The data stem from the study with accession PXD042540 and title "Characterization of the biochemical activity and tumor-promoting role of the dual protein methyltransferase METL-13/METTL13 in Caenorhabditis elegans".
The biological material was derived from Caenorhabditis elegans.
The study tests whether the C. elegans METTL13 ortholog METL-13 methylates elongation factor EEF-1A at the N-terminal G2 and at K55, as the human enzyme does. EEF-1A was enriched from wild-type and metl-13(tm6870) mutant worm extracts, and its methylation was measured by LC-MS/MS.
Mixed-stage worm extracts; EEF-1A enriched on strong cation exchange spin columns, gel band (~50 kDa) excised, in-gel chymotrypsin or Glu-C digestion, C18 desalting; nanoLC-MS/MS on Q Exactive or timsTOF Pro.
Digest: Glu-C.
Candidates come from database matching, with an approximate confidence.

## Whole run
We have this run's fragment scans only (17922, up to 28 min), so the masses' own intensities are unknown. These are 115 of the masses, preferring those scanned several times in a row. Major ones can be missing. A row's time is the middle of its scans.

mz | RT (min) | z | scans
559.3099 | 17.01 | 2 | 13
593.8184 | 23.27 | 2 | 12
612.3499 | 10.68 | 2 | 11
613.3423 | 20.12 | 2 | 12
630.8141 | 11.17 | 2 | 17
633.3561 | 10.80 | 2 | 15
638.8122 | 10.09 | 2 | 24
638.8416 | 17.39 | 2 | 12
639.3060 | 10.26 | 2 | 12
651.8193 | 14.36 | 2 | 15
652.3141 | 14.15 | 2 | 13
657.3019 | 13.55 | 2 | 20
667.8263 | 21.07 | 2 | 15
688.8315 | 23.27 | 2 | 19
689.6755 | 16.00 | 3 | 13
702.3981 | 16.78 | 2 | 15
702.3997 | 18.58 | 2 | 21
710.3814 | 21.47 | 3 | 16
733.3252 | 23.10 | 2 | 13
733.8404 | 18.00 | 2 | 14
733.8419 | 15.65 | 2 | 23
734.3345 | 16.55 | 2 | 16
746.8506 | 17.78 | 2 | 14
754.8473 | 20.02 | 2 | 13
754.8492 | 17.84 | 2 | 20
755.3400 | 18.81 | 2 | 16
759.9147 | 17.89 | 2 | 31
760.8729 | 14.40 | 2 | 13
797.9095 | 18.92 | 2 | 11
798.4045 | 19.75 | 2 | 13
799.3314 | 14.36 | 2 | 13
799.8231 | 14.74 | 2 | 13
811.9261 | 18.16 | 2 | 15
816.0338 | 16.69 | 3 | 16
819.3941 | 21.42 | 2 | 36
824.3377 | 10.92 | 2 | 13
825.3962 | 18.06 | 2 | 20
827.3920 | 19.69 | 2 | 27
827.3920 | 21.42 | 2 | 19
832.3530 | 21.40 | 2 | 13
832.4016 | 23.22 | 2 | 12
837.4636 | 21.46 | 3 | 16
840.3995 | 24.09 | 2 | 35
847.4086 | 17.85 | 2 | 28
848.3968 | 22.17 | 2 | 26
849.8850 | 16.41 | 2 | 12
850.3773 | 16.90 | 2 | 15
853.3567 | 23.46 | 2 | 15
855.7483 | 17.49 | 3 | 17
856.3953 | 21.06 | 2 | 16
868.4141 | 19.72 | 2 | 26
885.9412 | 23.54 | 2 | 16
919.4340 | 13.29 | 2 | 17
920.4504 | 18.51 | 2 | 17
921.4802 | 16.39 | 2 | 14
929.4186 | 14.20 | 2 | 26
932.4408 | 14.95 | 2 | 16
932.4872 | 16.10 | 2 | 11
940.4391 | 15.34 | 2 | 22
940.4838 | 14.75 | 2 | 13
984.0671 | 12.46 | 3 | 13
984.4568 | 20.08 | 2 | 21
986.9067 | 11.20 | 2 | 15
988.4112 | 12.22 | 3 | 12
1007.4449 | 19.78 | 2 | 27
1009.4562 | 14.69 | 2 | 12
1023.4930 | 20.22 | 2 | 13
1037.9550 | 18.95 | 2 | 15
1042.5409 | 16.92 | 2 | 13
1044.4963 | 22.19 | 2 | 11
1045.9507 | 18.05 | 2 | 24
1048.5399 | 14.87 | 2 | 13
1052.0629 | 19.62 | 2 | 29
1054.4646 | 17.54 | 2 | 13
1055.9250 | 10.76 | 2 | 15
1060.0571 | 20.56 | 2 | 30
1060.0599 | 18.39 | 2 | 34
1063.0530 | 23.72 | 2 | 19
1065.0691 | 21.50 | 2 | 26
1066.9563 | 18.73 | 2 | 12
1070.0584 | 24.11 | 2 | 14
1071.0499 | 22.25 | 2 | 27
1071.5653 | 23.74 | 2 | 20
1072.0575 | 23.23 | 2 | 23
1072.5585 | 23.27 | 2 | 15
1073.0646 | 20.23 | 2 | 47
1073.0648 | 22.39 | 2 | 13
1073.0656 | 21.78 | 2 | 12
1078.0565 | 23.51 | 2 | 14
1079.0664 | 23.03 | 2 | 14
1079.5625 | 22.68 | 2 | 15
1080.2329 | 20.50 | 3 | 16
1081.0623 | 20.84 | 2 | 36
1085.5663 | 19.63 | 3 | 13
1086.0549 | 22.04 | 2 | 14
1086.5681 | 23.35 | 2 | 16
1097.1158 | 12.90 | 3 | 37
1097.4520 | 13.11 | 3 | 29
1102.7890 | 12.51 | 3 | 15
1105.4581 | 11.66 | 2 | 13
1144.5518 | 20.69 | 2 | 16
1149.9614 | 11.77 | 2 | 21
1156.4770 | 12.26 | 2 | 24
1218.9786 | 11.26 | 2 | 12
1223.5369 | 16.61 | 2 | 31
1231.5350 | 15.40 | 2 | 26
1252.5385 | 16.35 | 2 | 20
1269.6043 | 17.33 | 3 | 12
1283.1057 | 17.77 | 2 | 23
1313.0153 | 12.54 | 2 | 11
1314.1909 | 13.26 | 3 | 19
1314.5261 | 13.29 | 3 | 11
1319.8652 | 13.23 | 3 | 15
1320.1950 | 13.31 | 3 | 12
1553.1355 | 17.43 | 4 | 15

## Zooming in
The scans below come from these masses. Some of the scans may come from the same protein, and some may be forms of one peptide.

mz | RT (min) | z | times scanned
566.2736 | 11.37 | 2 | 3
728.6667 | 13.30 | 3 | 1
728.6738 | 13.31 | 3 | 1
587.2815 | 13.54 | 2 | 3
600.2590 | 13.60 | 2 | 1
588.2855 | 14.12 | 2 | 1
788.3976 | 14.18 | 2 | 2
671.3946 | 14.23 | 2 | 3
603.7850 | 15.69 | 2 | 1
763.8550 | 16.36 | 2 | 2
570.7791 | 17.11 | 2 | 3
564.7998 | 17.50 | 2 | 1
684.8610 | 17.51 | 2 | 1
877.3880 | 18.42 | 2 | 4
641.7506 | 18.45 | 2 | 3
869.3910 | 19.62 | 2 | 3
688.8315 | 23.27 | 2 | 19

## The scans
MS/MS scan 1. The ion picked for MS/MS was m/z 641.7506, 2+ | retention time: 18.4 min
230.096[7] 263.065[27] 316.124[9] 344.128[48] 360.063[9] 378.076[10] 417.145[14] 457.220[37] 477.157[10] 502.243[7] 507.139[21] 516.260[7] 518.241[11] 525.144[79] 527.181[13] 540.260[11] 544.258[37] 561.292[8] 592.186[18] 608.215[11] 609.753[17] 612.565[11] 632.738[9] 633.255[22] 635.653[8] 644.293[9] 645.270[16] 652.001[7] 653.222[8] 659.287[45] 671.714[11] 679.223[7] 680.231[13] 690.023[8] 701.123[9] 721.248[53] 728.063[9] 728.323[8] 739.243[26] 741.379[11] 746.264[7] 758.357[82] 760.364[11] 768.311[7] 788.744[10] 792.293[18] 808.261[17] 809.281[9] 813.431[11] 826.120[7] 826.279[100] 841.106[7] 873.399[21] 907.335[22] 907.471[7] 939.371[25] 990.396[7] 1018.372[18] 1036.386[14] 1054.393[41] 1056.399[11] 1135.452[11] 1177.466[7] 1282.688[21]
Assignment: DIDLSDVDM[Oxidation]DE
Posterior probability: 99%
Annotation: 525.144 (y4+), 739.243 (y6+), 826.279 (y7+), 939.371 (y8+), 1054.393 (y9+), 544.258 (b5+), 659.287 (b6+), 758.357 (b7+), 873.399 (b8+), 1135.452 (b10+), 507.139 (y4-H2O+), 721.248 (y6-H2O+), 808.261 (y7-H2O+), 990.396 (y9-CH4SO+), 1036.386 (y9-H2O+), 609.753 (precursor-CH4SO++), 632.738 (precursor-H2O++)

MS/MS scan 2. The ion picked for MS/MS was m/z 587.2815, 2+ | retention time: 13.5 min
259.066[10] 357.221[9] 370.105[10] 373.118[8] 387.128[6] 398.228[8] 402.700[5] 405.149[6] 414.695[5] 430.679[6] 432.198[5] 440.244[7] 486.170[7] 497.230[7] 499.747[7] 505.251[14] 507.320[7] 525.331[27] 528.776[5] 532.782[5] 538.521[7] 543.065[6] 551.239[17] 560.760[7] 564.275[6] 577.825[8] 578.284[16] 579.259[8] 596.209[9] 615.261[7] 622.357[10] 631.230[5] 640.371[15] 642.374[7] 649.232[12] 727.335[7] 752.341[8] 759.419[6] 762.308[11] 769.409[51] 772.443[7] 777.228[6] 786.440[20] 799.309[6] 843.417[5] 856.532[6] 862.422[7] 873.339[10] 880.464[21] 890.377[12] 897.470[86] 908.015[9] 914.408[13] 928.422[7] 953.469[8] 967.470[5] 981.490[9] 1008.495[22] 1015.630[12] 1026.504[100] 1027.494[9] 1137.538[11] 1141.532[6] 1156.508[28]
Assignment: [Acetyl]-LKQLDEQEE
Posterior probability: 80%
Other contenders: something else (prob. 20%)
Annotation: 649.232 (y5+), 762.308 (y6+), 890.377 (y7+), 525.331 (b4+), 640.371 (b5+), 769.409 (b6+), 897.470 (b7+), 1026.504 (b8+), 631.230 (y5-H2O+), 873.339 (y7-NH3+), 507.320 (b4-H2O+), 622.357 (b5-H2O+), 1008.495 (b8-H2O+), 505.251 (b8-NH3++), 578.284 (precursor-H2O++)

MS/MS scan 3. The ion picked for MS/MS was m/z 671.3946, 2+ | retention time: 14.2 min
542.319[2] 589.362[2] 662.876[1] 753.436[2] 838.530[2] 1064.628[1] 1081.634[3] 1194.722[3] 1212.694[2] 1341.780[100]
Assignment: HFKLGGILKSLE
Posterior probability: 55%
Other contenders: LRVVGNNLKSLE (prob. 20%); something else (prob. 25%)
More than one peptide fits the precursor and some of the fragments.
Annotation, taking the likeliest candidate: 589.362 (y5+), 753.436 (b7+), 1081.634 (b10+), 1194.722 (b11+), 1064.628 (b10-NH3+), 662.876 (precursor-NH3++), 1341.780 (precursor+)

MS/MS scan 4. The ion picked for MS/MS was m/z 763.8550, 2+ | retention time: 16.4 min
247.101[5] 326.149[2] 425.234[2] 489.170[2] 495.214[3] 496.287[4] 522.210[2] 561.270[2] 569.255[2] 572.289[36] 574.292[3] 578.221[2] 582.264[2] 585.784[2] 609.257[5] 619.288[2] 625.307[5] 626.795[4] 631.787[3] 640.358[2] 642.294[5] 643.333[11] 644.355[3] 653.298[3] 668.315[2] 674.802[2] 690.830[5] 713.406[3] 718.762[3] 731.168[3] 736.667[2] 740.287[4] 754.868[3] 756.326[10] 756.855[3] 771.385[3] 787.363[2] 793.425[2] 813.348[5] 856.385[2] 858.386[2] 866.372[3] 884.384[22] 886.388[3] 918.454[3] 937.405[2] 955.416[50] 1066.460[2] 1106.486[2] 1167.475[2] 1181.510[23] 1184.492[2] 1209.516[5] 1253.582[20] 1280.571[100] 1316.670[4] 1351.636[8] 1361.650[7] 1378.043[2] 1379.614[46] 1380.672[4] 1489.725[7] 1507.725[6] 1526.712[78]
Assignment: SKYDDFGAAPEVVE
Posterior probability: 99%
Annotation: 572.289 (y5+), 643.333 (y6+), 771.385 (y8+), 918.454 (y9+), 609.257 (b5+), 756.326 (b6+), 813.348 (b7+), 884.384 (b8+), 955.416 (b9+), 1181.510 (b11+), 1280.571 (b12+), 625.307 (y6-H2O+), 866.372 (b8-H2O+), 937.405 (b9-H2O+), 582.264 (b11-H2O++), 631.787 (b12-H2O++), 1361.650 (b13-H2O+), 856.385 (a8+)

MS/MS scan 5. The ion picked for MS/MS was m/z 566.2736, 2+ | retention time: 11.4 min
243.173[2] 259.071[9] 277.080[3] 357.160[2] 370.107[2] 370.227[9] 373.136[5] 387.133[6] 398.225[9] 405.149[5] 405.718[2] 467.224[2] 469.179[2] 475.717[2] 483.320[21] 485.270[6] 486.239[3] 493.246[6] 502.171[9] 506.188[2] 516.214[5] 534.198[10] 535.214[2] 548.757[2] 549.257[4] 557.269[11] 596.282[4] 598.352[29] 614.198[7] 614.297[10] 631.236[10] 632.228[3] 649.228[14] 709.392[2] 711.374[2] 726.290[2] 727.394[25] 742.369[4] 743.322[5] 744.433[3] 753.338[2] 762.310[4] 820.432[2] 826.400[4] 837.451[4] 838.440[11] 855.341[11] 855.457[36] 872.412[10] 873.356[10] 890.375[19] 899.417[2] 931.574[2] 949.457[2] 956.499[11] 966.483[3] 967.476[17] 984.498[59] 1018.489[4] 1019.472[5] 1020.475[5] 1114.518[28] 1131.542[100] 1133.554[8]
Assignment: LKQLDEQEE
Posterior probability: 99%
Annotation: 534.198 (y4+), 649.228 (y5+), 762.310 (y6+), 890.375 (y7+), 1018.489 (y8+), 483.320 (b4+), 598.352 (b5+), 727.394 (b6+), 855.457 (b7+), 984.498 (b8+), 873.356 (y7-NH3+), 709.392 (b6-H2O+), 837.451 (b7-H2O+), 838.440 (b7-NH3+), 966.483 (b8-H2O+), 967.476 (b8-NH3+), 956.499 (a8+), 557.269 (precursor-H2O++), 1131.542 (precursor+), 373.136 (internal-DEQ), 485.270 (internal-KQLD)

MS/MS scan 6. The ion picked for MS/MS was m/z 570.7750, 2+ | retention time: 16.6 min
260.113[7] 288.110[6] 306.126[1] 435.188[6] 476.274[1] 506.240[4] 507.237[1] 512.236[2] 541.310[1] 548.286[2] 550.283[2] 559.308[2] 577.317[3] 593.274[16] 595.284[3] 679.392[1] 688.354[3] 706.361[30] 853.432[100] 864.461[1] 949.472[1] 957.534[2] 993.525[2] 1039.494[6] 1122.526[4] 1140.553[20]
Assignment: TWFLSKTEE
Posterior probability: 90%
Annotation: 506.240 (y4+), 593.274 (y5+), 706.361 (y6+), 853.432 (y7+), 1039.494 (y8+), 548.286 (b4+), 864.461 (b7+), 688.354 (y6-H2O+), 1140.553 (precursor+)

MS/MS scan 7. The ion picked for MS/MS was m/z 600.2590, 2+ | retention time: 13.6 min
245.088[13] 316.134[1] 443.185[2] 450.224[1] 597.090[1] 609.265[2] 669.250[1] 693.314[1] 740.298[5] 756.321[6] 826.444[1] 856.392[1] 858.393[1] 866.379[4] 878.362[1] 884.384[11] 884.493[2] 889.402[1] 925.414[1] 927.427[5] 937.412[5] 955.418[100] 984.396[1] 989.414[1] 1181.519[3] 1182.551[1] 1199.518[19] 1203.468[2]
Compared with scan 4, this peptide measures about 327.19 Da lighter. Shared peaks include that scan's b6+, b8+ and b9+.
Assignment: SKYDDFGAAPE
Posterior probability: 90%
Annotation: 984.396 (y9+), 756.321 (b6+), 884.384 (b8+), 955.418 (b9+), 866.379 (b8-H2O+), 937.412 (b9-H2O+), 927.427 (a9+), 1199.518 (precursor+)

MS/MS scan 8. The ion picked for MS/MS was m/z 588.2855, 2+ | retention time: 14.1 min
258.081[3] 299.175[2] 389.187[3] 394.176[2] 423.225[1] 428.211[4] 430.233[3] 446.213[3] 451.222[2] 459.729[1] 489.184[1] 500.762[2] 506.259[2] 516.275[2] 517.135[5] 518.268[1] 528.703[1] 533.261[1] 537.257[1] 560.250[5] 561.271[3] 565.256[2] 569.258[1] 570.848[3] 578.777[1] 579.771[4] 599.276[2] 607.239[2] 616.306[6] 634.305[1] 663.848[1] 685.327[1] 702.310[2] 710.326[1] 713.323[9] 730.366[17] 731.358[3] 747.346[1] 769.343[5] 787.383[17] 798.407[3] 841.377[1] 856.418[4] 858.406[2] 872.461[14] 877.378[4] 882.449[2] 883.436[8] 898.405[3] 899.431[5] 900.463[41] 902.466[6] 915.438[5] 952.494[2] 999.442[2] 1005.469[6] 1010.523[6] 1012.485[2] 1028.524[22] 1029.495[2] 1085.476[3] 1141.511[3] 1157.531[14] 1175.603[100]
Assignment: GLKMDANGLQE
Posterior probability: 99%
Annotation: 877.378 (y8+), 1005.469 (y9+), 616.306 (b6+), 730.366 (b7+), 787.383 (b8+), 900.463 (b9+), 1028.524 (b10+), 428.211 (y4-H2O+), 713.323 (b7-NH3+), 882.449 (b9-H2O+), 883.436 (b9-NH3+), 1010.523 (b10-H2O+), 506.259 (b10-NH3++), 579.771 (precursor-NH3++), 299.175 (internal-GLQ)

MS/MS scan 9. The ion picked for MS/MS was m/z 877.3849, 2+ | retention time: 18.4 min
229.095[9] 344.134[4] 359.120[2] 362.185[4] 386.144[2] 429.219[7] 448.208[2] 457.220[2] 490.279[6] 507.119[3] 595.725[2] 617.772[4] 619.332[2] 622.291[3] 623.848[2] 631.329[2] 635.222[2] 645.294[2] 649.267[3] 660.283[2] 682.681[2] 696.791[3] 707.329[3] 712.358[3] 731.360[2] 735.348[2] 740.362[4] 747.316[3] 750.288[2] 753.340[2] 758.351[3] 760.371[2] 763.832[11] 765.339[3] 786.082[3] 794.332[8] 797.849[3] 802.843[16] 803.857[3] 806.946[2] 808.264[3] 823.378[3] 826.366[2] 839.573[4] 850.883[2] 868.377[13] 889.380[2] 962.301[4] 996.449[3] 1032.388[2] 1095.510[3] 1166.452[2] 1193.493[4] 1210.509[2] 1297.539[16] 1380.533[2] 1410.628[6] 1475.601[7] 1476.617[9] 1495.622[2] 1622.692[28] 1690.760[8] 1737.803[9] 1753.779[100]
Compared with scan 1, the neutral mass is about 471.27 Da heavier. Recurring here: scan 1's b7+. Moved by the same mass: that scan's y6+ to 1210.509 (y10+ here), y7+ to 1297.539 (y11+ here), y8+ to 1410.628 (y12+ here).
Assignment: DIDLSDVDM[Oxidation]DEKTEL
Posterior probability: 99%
Annotation: 362.185 (y3+), 490.279 (y4+), 619.332 (y5+), 1210.509 (y10+), 1297.539 (y11+), 649.267 (y11++), 1410.628 (y12+), 457.220 (b4+), 758.351 (b7+), 696.791 (b12++), 747.316 (b13++), 1622.692 (b14+), 1193.493 (y10-NH3+), 1475.601 (b13-H2O+), 1476.617 (b13-NH3+), 802.843 (b14-H2O++), 868.377 (precursor-H2O++)

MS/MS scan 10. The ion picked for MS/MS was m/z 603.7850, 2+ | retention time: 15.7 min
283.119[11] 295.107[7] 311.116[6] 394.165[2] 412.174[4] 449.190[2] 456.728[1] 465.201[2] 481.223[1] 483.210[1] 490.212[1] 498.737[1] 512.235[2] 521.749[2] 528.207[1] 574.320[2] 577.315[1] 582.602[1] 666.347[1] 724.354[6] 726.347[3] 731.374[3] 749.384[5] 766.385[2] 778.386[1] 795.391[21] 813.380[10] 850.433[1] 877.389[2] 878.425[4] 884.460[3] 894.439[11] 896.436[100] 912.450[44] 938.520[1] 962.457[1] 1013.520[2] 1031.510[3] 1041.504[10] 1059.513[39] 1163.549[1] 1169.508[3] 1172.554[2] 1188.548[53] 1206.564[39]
Assignment: FYTAKDSVFE
Posterior probability: 99%
Annotation: 724.354 (y6+), 795.391 (y7+), 896.436 (y8+), 726.347 (b6+), 813.380 (b7+), 912.450 (b8+), 456.728 (b8++), 1059.513 (b9+), 878.425 (y8-H2O+), 894.439 (b8-H2O+), 1041.504 (b9-H2O+), 521.749 (b9-NH3++), 1206.564 (precursor+)

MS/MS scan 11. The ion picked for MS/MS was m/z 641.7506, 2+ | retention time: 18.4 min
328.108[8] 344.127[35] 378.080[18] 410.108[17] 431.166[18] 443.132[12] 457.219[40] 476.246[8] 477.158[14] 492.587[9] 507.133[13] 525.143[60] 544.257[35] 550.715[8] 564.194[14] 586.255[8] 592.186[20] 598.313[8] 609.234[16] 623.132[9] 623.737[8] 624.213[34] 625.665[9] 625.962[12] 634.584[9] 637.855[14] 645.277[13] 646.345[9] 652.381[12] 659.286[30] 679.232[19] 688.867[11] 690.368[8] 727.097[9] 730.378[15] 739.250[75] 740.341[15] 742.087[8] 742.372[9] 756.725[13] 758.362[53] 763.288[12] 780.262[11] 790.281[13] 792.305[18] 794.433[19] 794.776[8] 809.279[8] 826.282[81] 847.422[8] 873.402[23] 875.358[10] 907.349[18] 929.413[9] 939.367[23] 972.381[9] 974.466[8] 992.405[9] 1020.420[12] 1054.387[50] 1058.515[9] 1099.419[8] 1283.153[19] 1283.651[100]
The same precursor as scan 1 and at about the same time. The peaks in common include scan 1's b5+, b6+, b7+, y4+, y6+, y7+, y8+ and y9+.
Assignment: DIDLSDVDM[Oxidation]DE
Posterior probability: 99%
Annotation: 525.143 (y4+), 624.213 (y5+), 739.250 (y6+), 826.282 (y7+), 939.367 (y8+), 1054.387 (y9+), 544.257 (b5+), 659.286 (b6+), 758.362 (b7+), 1020.420 (b9+), 507.133 (y4-H2O+), 875.358 (y8-CH4SO+), 740.341 (b7-H2O+)

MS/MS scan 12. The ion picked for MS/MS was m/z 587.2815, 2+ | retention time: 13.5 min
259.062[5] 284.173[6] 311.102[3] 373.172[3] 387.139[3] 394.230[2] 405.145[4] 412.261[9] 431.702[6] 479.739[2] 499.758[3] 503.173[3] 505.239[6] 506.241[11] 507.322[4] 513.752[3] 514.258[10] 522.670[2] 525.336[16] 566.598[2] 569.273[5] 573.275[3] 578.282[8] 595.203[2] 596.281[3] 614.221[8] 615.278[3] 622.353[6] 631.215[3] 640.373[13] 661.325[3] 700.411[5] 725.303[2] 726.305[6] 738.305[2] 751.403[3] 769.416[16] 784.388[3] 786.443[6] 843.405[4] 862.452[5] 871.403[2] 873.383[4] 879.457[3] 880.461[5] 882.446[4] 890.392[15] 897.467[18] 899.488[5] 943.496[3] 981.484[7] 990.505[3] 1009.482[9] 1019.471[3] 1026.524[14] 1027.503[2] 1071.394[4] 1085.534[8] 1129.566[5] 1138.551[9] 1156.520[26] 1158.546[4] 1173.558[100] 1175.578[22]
Compared with scan 5, the neutral mass is about 42.02 Da heavier. Shared peaks include that scan's y7+. Moved by the same mass: that scan's b4+ to 525.336, b5+ to 640.373, b6+ to 769.416, b7+ to 897.467, b8+ to 1026.524.
Assignment: [Acetyl]-LKQLDEQEE
Posterior probability: 85%
Other contenders: something else (prob. 15%)
Annotation: 890.392 (y7+), 412.261 (b3+), 525.336 (b4+), 640.373 (b5+), 769.416 (b6+), 897.467 (b7+), 1026.524 (b8+), 513.752 (b8++), 631.215 (y5-H2O+), 507.322 (b4-H2O+), 622.353 (b5-H2O+), 751.403 (b6-H2O+), 879.457 (b7-H2O+), 880.461 (b7-NH3+), 1009.482 (b8-NH3+), 505.239 (b8-NH3++), 578.282 (precursor-H2O++)

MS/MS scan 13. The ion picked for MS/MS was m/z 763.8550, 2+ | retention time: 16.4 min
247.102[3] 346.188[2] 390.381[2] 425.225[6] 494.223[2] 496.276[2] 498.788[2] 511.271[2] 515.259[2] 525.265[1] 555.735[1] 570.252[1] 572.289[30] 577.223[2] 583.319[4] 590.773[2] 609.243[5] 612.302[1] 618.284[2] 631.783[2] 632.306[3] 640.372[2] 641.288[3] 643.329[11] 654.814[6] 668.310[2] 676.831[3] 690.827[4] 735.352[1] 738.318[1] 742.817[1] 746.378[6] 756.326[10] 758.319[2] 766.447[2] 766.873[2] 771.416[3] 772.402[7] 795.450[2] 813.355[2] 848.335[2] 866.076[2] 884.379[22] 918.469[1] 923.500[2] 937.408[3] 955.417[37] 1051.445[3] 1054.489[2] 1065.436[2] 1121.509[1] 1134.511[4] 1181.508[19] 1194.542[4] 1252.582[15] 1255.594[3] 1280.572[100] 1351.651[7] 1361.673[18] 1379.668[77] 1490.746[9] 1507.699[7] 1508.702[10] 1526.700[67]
Same precursor as scan 4 and at about the same time. Shared peaks include that scan's b7+, b8+, b9+, b11+, b12+, y5+, y6+ and y9+.
Assignment: SKYDDFGAAPEVVE
Posterior probability: 99%
Annotation: 572.289 (y5+), 643.329 (y6+), 918.469 (y9+), 494.223 (b4+), 609.243 (b5+), 756.326 (b6+), 813.355 (b7+), 884.379 (b8+), 955.417 (b9+), 1181.508 (b11+), 1280.572 (b12+), 1379.668 (b13+), 738.318 (b6-H2O+), 937.408 (b9-H2O+), 631.783 (b12-H2O++), 1252.582 (a12+), 1351.651 (a13+), 1526.700 (precursor+)

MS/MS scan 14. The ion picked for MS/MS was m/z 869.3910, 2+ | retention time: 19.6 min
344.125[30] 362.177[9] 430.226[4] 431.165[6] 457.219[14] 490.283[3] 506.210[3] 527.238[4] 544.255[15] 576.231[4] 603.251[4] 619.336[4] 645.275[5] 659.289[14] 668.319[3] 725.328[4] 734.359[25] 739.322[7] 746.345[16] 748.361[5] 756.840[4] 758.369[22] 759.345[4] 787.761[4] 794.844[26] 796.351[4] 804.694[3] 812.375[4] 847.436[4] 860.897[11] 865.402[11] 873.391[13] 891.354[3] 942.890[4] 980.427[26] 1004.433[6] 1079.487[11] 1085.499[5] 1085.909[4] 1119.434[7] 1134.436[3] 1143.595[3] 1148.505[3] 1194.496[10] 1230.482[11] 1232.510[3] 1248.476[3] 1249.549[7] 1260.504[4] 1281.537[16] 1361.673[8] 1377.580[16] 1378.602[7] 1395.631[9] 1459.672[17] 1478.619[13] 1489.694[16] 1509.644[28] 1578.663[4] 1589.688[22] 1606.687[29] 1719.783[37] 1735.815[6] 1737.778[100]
Against scan 9, this peptide measures about 15.99 Da lighter. Shared peaks include that scan's b7+, y4+ and y5+. Moved by the same mass, divided by the ion's charge: that scan's b13++ to 739.322, b14+ to 1606.687, y10+ to 1194.496, y11+ to 1281.537.
Assignment: DIDLSDVDMDEKTEL
Posterior probability: 99%
Annotation: 490.283 (y4+), 619.336 (y5+), 734.359 (y6+), 865.402 (y7+), 980.427 (y8+), 1079.487 (y9+), 1194.496 (y10+), 1281.537 (y11+), 1509.644 (y13+), 544.255 (b5+), 659.289 (b6+), 758.369 (b7+), 873.391 (b8+), 1004.433 (b9+), 1119.434 (b10+), 1248.476 (b11+), 739.322 (b13++), 1606.687 (b14+), 1230.482 (b11-H2O+), 794.844 (b14-H2O++), 1737.778 (precursor+)

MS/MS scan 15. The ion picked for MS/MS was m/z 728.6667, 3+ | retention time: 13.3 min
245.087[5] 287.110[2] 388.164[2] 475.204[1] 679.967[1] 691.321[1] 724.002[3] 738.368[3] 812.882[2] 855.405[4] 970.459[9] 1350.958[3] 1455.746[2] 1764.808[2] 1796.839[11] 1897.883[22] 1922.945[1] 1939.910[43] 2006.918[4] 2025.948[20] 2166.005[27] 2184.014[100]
Assignment: SAQTSSFSSQSKMKEPEVPE
Posterior probability: 90%
Annotation: 855.405 (y15++), 1796.839 (y16+), 1897.883 (y17+), 2025.948 (y18+), 1939.910 (b18+), 970.459 (b18++), 2184.014 (precursor+)

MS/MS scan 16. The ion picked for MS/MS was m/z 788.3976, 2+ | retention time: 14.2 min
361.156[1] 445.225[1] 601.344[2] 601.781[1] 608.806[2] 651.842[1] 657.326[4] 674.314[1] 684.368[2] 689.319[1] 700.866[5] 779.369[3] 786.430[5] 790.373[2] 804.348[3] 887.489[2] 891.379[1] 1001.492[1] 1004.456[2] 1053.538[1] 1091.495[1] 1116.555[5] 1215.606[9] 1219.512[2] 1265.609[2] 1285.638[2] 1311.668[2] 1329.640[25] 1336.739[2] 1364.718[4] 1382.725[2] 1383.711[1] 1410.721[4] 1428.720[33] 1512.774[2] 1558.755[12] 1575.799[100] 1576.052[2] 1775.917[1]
Assignment: M[Oxidation]LALRGQTGGDVNVE
Posterior probability: 99%
Annotation: 689.319 (y7+), 790.373 (y8+), 601.344 (b5+), 786.430 (b7+), 887.489 (b8+), 1116.555 (b11+), 1215.606 (b12+), 1329.640 (b13+), 1428.720 (b14+), 1311.668 (b13-H2O+), 1410.721 (b14-H2O+)

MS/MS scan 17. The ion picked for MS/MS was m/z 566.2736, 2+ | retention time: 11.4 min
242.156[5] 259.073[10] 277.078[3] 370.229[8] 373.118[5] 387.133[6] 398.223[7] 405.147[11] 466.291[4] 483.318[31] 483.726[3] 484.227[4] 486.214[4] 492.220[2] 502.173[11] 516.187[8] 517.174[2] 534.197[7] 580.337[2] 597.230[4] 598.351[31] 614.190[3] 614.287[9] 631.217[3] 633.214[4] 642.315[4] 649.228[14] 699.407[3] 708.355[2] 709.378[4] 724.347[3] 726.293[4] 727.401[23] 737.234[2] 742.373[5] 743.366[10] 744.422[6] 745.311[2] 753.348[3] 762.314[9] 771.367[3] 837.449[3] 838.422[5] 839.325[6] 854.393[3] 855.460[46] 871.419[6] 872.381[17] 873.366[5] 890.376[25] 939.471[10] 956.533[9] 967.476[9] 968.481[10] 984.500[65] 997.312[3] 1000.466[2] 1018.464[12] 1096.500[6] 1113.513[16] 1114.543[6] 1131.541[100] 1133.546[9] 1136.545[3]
The same precursor as scan 5 and at about the same time. Shared peaks include scan 5's b5+, b6+, b7+, b8+, y4+, y5+, y6+ and y7+.
Assignment: LKQLDEQEE
Posterior probability: 99%
Annotation: 534.197 (y4+), 649.228 (y5+), 762.314 (y6+), 890.376 (y7+), 1018.464 (y8+), 598.351 (b5+), 727.401 (b6+), 855.460 (b7+), 984.500 (b8+), 516.187 (y4-H2O+), 517.174 (y4-NH3+), 631.217 (y5-H2O+), 1000.466 (y8-H2O+), 580.337 (b5-H2O+), 709.378 (b6-H2O+), 837.449 (b7-H2O+), 838.422 (b7-NH3+), 967.476 (b8-NH3+), 699.407 (a6+), 968.481 (b8-NH3+ iso1)

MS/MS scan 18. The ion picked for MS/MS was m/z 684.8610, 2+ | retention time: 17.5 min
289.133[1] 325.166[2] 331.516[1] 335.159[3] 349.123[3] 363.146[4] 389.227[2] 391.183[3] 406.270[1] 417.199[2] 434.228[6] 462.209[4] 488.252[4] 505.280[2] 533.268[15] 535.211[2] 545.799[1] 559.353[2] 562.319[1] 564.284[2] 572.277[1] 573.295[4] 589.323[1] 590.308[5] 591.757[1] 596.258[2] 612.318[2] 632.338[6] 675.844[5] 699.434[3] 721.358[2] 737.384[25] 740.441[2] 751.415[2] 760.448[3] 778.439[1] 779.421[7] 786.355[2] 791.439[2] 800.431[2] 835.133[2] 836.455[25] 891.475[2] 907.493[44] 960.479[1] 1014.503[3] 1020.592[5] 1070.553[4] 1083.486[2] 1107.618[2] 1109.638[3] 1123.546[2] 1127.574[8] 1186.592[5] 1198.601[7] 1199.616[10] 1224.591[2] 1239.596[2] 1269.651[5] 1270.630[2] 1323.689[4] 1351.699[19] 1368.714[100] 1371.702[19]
Assignment: VAAGYAVFKLSNE
Posterior probability: 99%
Annotation: 590.308 (y5+), 737.384 (y6+), 836.455 (y7+), 1070.553 (y9+), 1127.574 (y10+), 564.284 (y10++), 1198.601 (y11+), 1269.651 (y12+), 533.268 (b6+), 632.338 (b7+), 779.421 (b8+), 907.493 (b9+), 1020.592 (b10+), 1107.618 (b11+), 573.295 (y5-NH3+), 545.799 (b11-NH3++), 505.280 (a6+), 751.415 (a8+), 675.844 (precursor-H2O++), 1368.714 (precursor+)

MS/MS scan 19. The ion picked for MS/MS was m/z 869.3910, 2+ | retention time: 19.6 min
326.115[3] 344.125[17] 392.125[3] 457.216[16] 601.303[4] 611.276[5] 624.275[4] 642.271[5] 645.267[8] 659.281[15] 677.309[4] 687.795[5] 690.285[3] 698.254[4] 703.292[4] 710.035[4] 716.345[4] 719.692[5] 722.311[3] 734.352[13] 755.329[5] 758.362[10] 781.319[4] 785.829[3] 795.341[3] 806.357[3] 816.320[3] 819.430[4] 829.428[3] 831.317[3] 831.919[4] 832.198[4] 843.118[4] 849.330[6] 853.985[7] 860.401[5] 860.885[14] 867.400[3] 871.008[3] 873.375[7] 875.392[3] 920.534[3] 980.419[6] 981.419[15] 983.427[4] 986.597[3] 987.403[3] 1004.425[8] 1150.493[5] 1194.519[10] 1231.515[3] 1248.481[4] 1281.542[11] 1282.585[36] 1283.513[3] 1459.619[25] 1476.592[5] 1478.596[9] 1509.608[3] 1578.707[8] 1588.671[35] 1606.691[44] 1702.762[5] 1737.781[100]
Same precursor as scan 14 and at about the same time. Recurring here: that scan's b8+, b9+, b11+, b14+, y6+, y8+, y10+ and y11+.
Assignment: DIDLSDVDMDEKTEL
Posterior probability: 99%
Annotation: 734.352 (y6+), 980.419 (y8+), 1194.519 (y10+), 1281.542 (y11+), 755.329 (y13++), 659.281 (b6+), 758.362 (b7+), 873.375 (b8+), 1004.425 (b9+), 1248.481 (b11+), 1606.691 (b14+), 716.345 (y6-H2O+), 1459.619 (b13-H2O+), 1588.671 (b14-H2O+), 795.341 (b14-NH3++), 860.885 (precursor-NH3++)

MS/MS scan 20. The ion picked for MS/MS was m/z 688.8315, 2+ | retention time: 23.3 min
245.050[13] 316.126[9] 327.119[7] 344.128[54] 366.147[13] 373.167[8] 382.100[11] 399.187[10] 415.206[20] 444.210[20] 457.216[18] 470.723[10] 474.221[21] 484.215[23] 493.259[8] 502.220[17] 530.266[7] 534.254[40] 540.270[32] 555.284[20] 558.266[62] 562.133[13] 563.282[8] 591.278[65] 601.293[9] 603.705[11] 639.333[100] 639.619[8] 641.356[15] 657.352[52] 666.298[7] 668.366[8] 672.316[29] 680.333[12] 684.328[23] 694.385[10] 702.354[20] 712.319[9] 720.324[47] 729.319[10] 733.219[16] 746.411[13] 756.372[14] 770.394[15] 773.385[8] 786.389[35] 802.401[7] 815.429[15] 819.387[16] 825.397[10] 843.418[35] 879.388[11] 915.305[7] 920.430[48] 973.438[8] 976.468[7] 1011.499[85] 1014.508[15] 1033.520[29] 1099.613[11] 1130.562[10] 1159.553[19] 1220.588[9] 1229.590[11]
Assignment: unassigned

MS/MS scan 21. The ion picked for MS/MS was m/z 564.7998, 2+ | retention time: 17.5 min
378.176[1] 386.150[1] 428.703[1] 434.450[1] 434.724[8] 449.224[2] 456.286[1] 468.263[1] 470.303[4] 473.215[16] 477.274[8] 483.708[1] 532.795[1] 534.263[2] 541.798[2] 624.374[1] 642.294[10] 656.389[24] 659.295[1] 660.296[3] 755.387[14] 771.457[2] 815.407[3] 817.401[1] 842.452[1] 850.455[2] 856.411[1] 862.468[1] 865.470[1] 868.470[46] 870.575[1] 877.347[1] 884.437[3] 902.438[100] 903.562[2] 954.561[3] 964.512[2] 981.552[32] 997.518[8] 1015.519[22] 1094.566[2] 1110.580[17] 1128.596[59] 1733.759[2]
Assignment: IISRWPDLE
Posterior probability: 99%
Annotation: 659.295 (y5+), 815.407 (y6+), 902.438 (y7+), 1015.519 (y8+), 470.303 (b4+), 656.389 (b5+), 868.470 (b7+), 981.552 (b8+), 884.437 (y7-H2O+), 997.518 (y8-H2O+), 850.455 (b7-H2O+), 964.512 (b8-NH3+)

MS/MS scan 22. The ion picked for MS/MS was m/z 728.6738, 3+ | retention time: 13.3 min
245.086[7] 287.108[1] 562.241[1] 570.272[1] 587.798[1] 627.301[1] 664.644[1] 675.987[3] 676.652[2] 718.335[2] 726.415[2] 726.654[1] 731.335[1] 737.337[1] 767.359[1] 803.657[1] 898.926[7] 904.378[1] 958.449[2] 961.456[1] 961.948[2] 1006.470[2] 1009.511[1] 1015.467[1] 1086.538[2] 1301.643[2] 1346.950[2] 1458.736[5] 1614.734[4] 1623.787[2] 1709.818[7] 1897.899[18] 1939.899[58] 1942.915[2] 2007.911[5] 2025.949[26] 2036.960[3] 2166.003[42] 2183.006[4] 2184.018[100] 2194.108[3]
Same precursor as scan 15 and at about the same time. Recurring here: that scan's b18+, y17+ and y18+.
Assignment: SAQTSSFSSQSKMKEPEVPE
Posterior probability: 99%
Annotation: 570.272 (y5+), 958.449 (y8+), 1086.538 (y9+), 1301.643 (y11+), 1709.818 (y15+), 898.926 (y16++), 1897.899 (y17+), 2025.949 (y18+), 675.987 (y18+++), 562.241 (b6+), 1614.734 (b15+), 1939.899 (b18+), 2036.960 (b19+), 2007.911 (y18-H2O+), 961.456 (b18-H2O++), 961.948 (b18-NH3++), 2184.018 (precursor+)

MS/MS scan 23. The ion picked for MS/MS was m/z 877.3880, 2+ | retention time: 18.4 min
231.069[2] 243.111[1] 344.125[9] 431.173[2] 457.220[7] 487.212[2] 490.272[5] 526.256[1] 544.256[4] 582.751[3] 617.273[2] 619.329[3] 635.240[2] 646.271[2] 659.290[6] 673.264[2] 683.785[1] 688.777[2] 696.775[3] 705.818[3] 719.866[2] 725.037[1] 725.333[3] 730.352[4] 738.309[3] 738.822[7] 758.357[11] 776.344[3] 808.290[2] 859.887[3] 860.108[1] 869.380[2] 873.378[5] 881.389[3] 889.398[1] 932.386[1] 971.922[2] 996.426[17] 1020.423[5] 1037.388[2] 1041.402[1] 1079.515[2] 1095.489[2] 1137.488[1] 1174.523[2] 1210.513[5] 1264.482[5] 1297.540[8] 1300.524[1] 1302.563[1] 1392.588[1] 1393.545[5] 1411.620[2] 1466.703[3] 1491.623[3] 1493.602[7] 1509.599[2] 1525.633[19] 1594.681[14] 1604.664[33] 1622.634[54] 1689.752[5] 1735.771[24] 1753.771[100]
The same precursor as scan 9 and at about the same time. Recurring here: scan 9's b7+, y5+, y10+ and y11+.
Assignment: DIDLSDVDM[Oxidation]DEKTEL
Posterior probability: 99%
Annotation: 619.329 (y5+), 881.389 (y7+), 996.426 (y8+), 1095.489 (y9+), 1210.513 (y10+), 1297.540 (y11+), 705.818 (y12++), 1525.633 (y13+), 544.256 (b5+), 659.290 (b6+), 758.357 (b7+), 873.378 (b8+), 1020.423 (b9+), 1264.482 (b11+), 1392.588 (b12+), 1493.602 (b13+), 526.256 (b5-H2O+), 738.309 (b13-H2O++), 1604.664 (b14-H2O+), 1753.771 (precursor+)

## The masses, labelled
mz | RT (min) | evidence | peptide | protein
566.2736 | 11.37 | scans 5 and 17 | LKQLDEQEE | mrps-27
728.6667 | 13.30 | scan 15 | SAQTSSFSSQSKMKEPEVPE | SCD domain-containing protein (Q564S7)
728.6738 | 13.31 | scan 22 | SAQTSSFSSQSKMKEPEVPE | SCD domain-containing protein (Q564S7)
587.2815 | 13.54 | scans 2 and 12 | [Acetyl]-LKQLDEQEE | mrps-27
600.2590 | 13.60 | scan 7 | SKYDDFGAAPE | protein disulfide-isomerase (Q9XTU8)
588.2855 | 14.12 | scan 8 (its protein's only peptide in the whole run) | GLKMDANGLQE | spk-1 (rests on one peptide)
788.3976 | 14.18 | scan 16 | M[Oxidation]LALRGQTGGDVNVE | KRT16 of Homo sapiens (or a close relative), a contaminant
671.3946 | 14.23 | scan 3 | HFKLGGILKSLE (uncertain) | -
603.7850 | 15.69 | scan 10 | FYTAKDSVFE | protein disulfide-isomerase (Q9XTU8)
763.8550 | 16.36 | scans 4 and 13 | SKYDDFGAAPEVVE | protein disulfide-isomerase (Q9XTU8)
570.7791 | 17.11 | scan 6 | TWFLSKTEE | KRT16 of Homo sapiens (or a close relative), a contaminant
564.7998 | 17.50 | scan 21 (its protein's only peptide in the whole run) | IISRWPDLE | rpn-7 (rests on one peptide)
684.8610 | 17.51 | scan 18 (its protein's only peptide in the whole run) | VAAGYAVFKLSNE | nol-58 (rests on one peptide)
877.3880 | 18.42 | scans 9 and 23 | DIDLSDVDM[Oxidation]DEKTEL | protein disulfide-isomerase (Q9XTU8)
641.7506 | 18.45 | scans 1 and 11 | DIDLSDVDM[Oxidation]DE | protein disulfide-isomerase (Q9XTU8)
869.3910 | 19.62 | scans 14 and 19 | DIDLSDVDMDEKTEL | protein disulfide-isomerase (Q9XTU8)
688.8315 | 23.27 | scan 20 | unknown | -

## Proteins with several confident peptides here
- Scans 1, 4, 7, 9, 10, 11, 13, 14, 19 and 23: 5 peptides of protein disulfide-isomerase (CELE_Y49E10.4, Q9XTU8). These scans cover residues 19-28, 261-274 and 422-436 of its 436 residues.
- Scans 6 and 16: 2 peptides of Keratin, type I cytoskeletal 16 (KRT16, P08779, Homo sapiens), a common contaminant. These scans cover residues 259-273 and 306-314 of its 473 residues.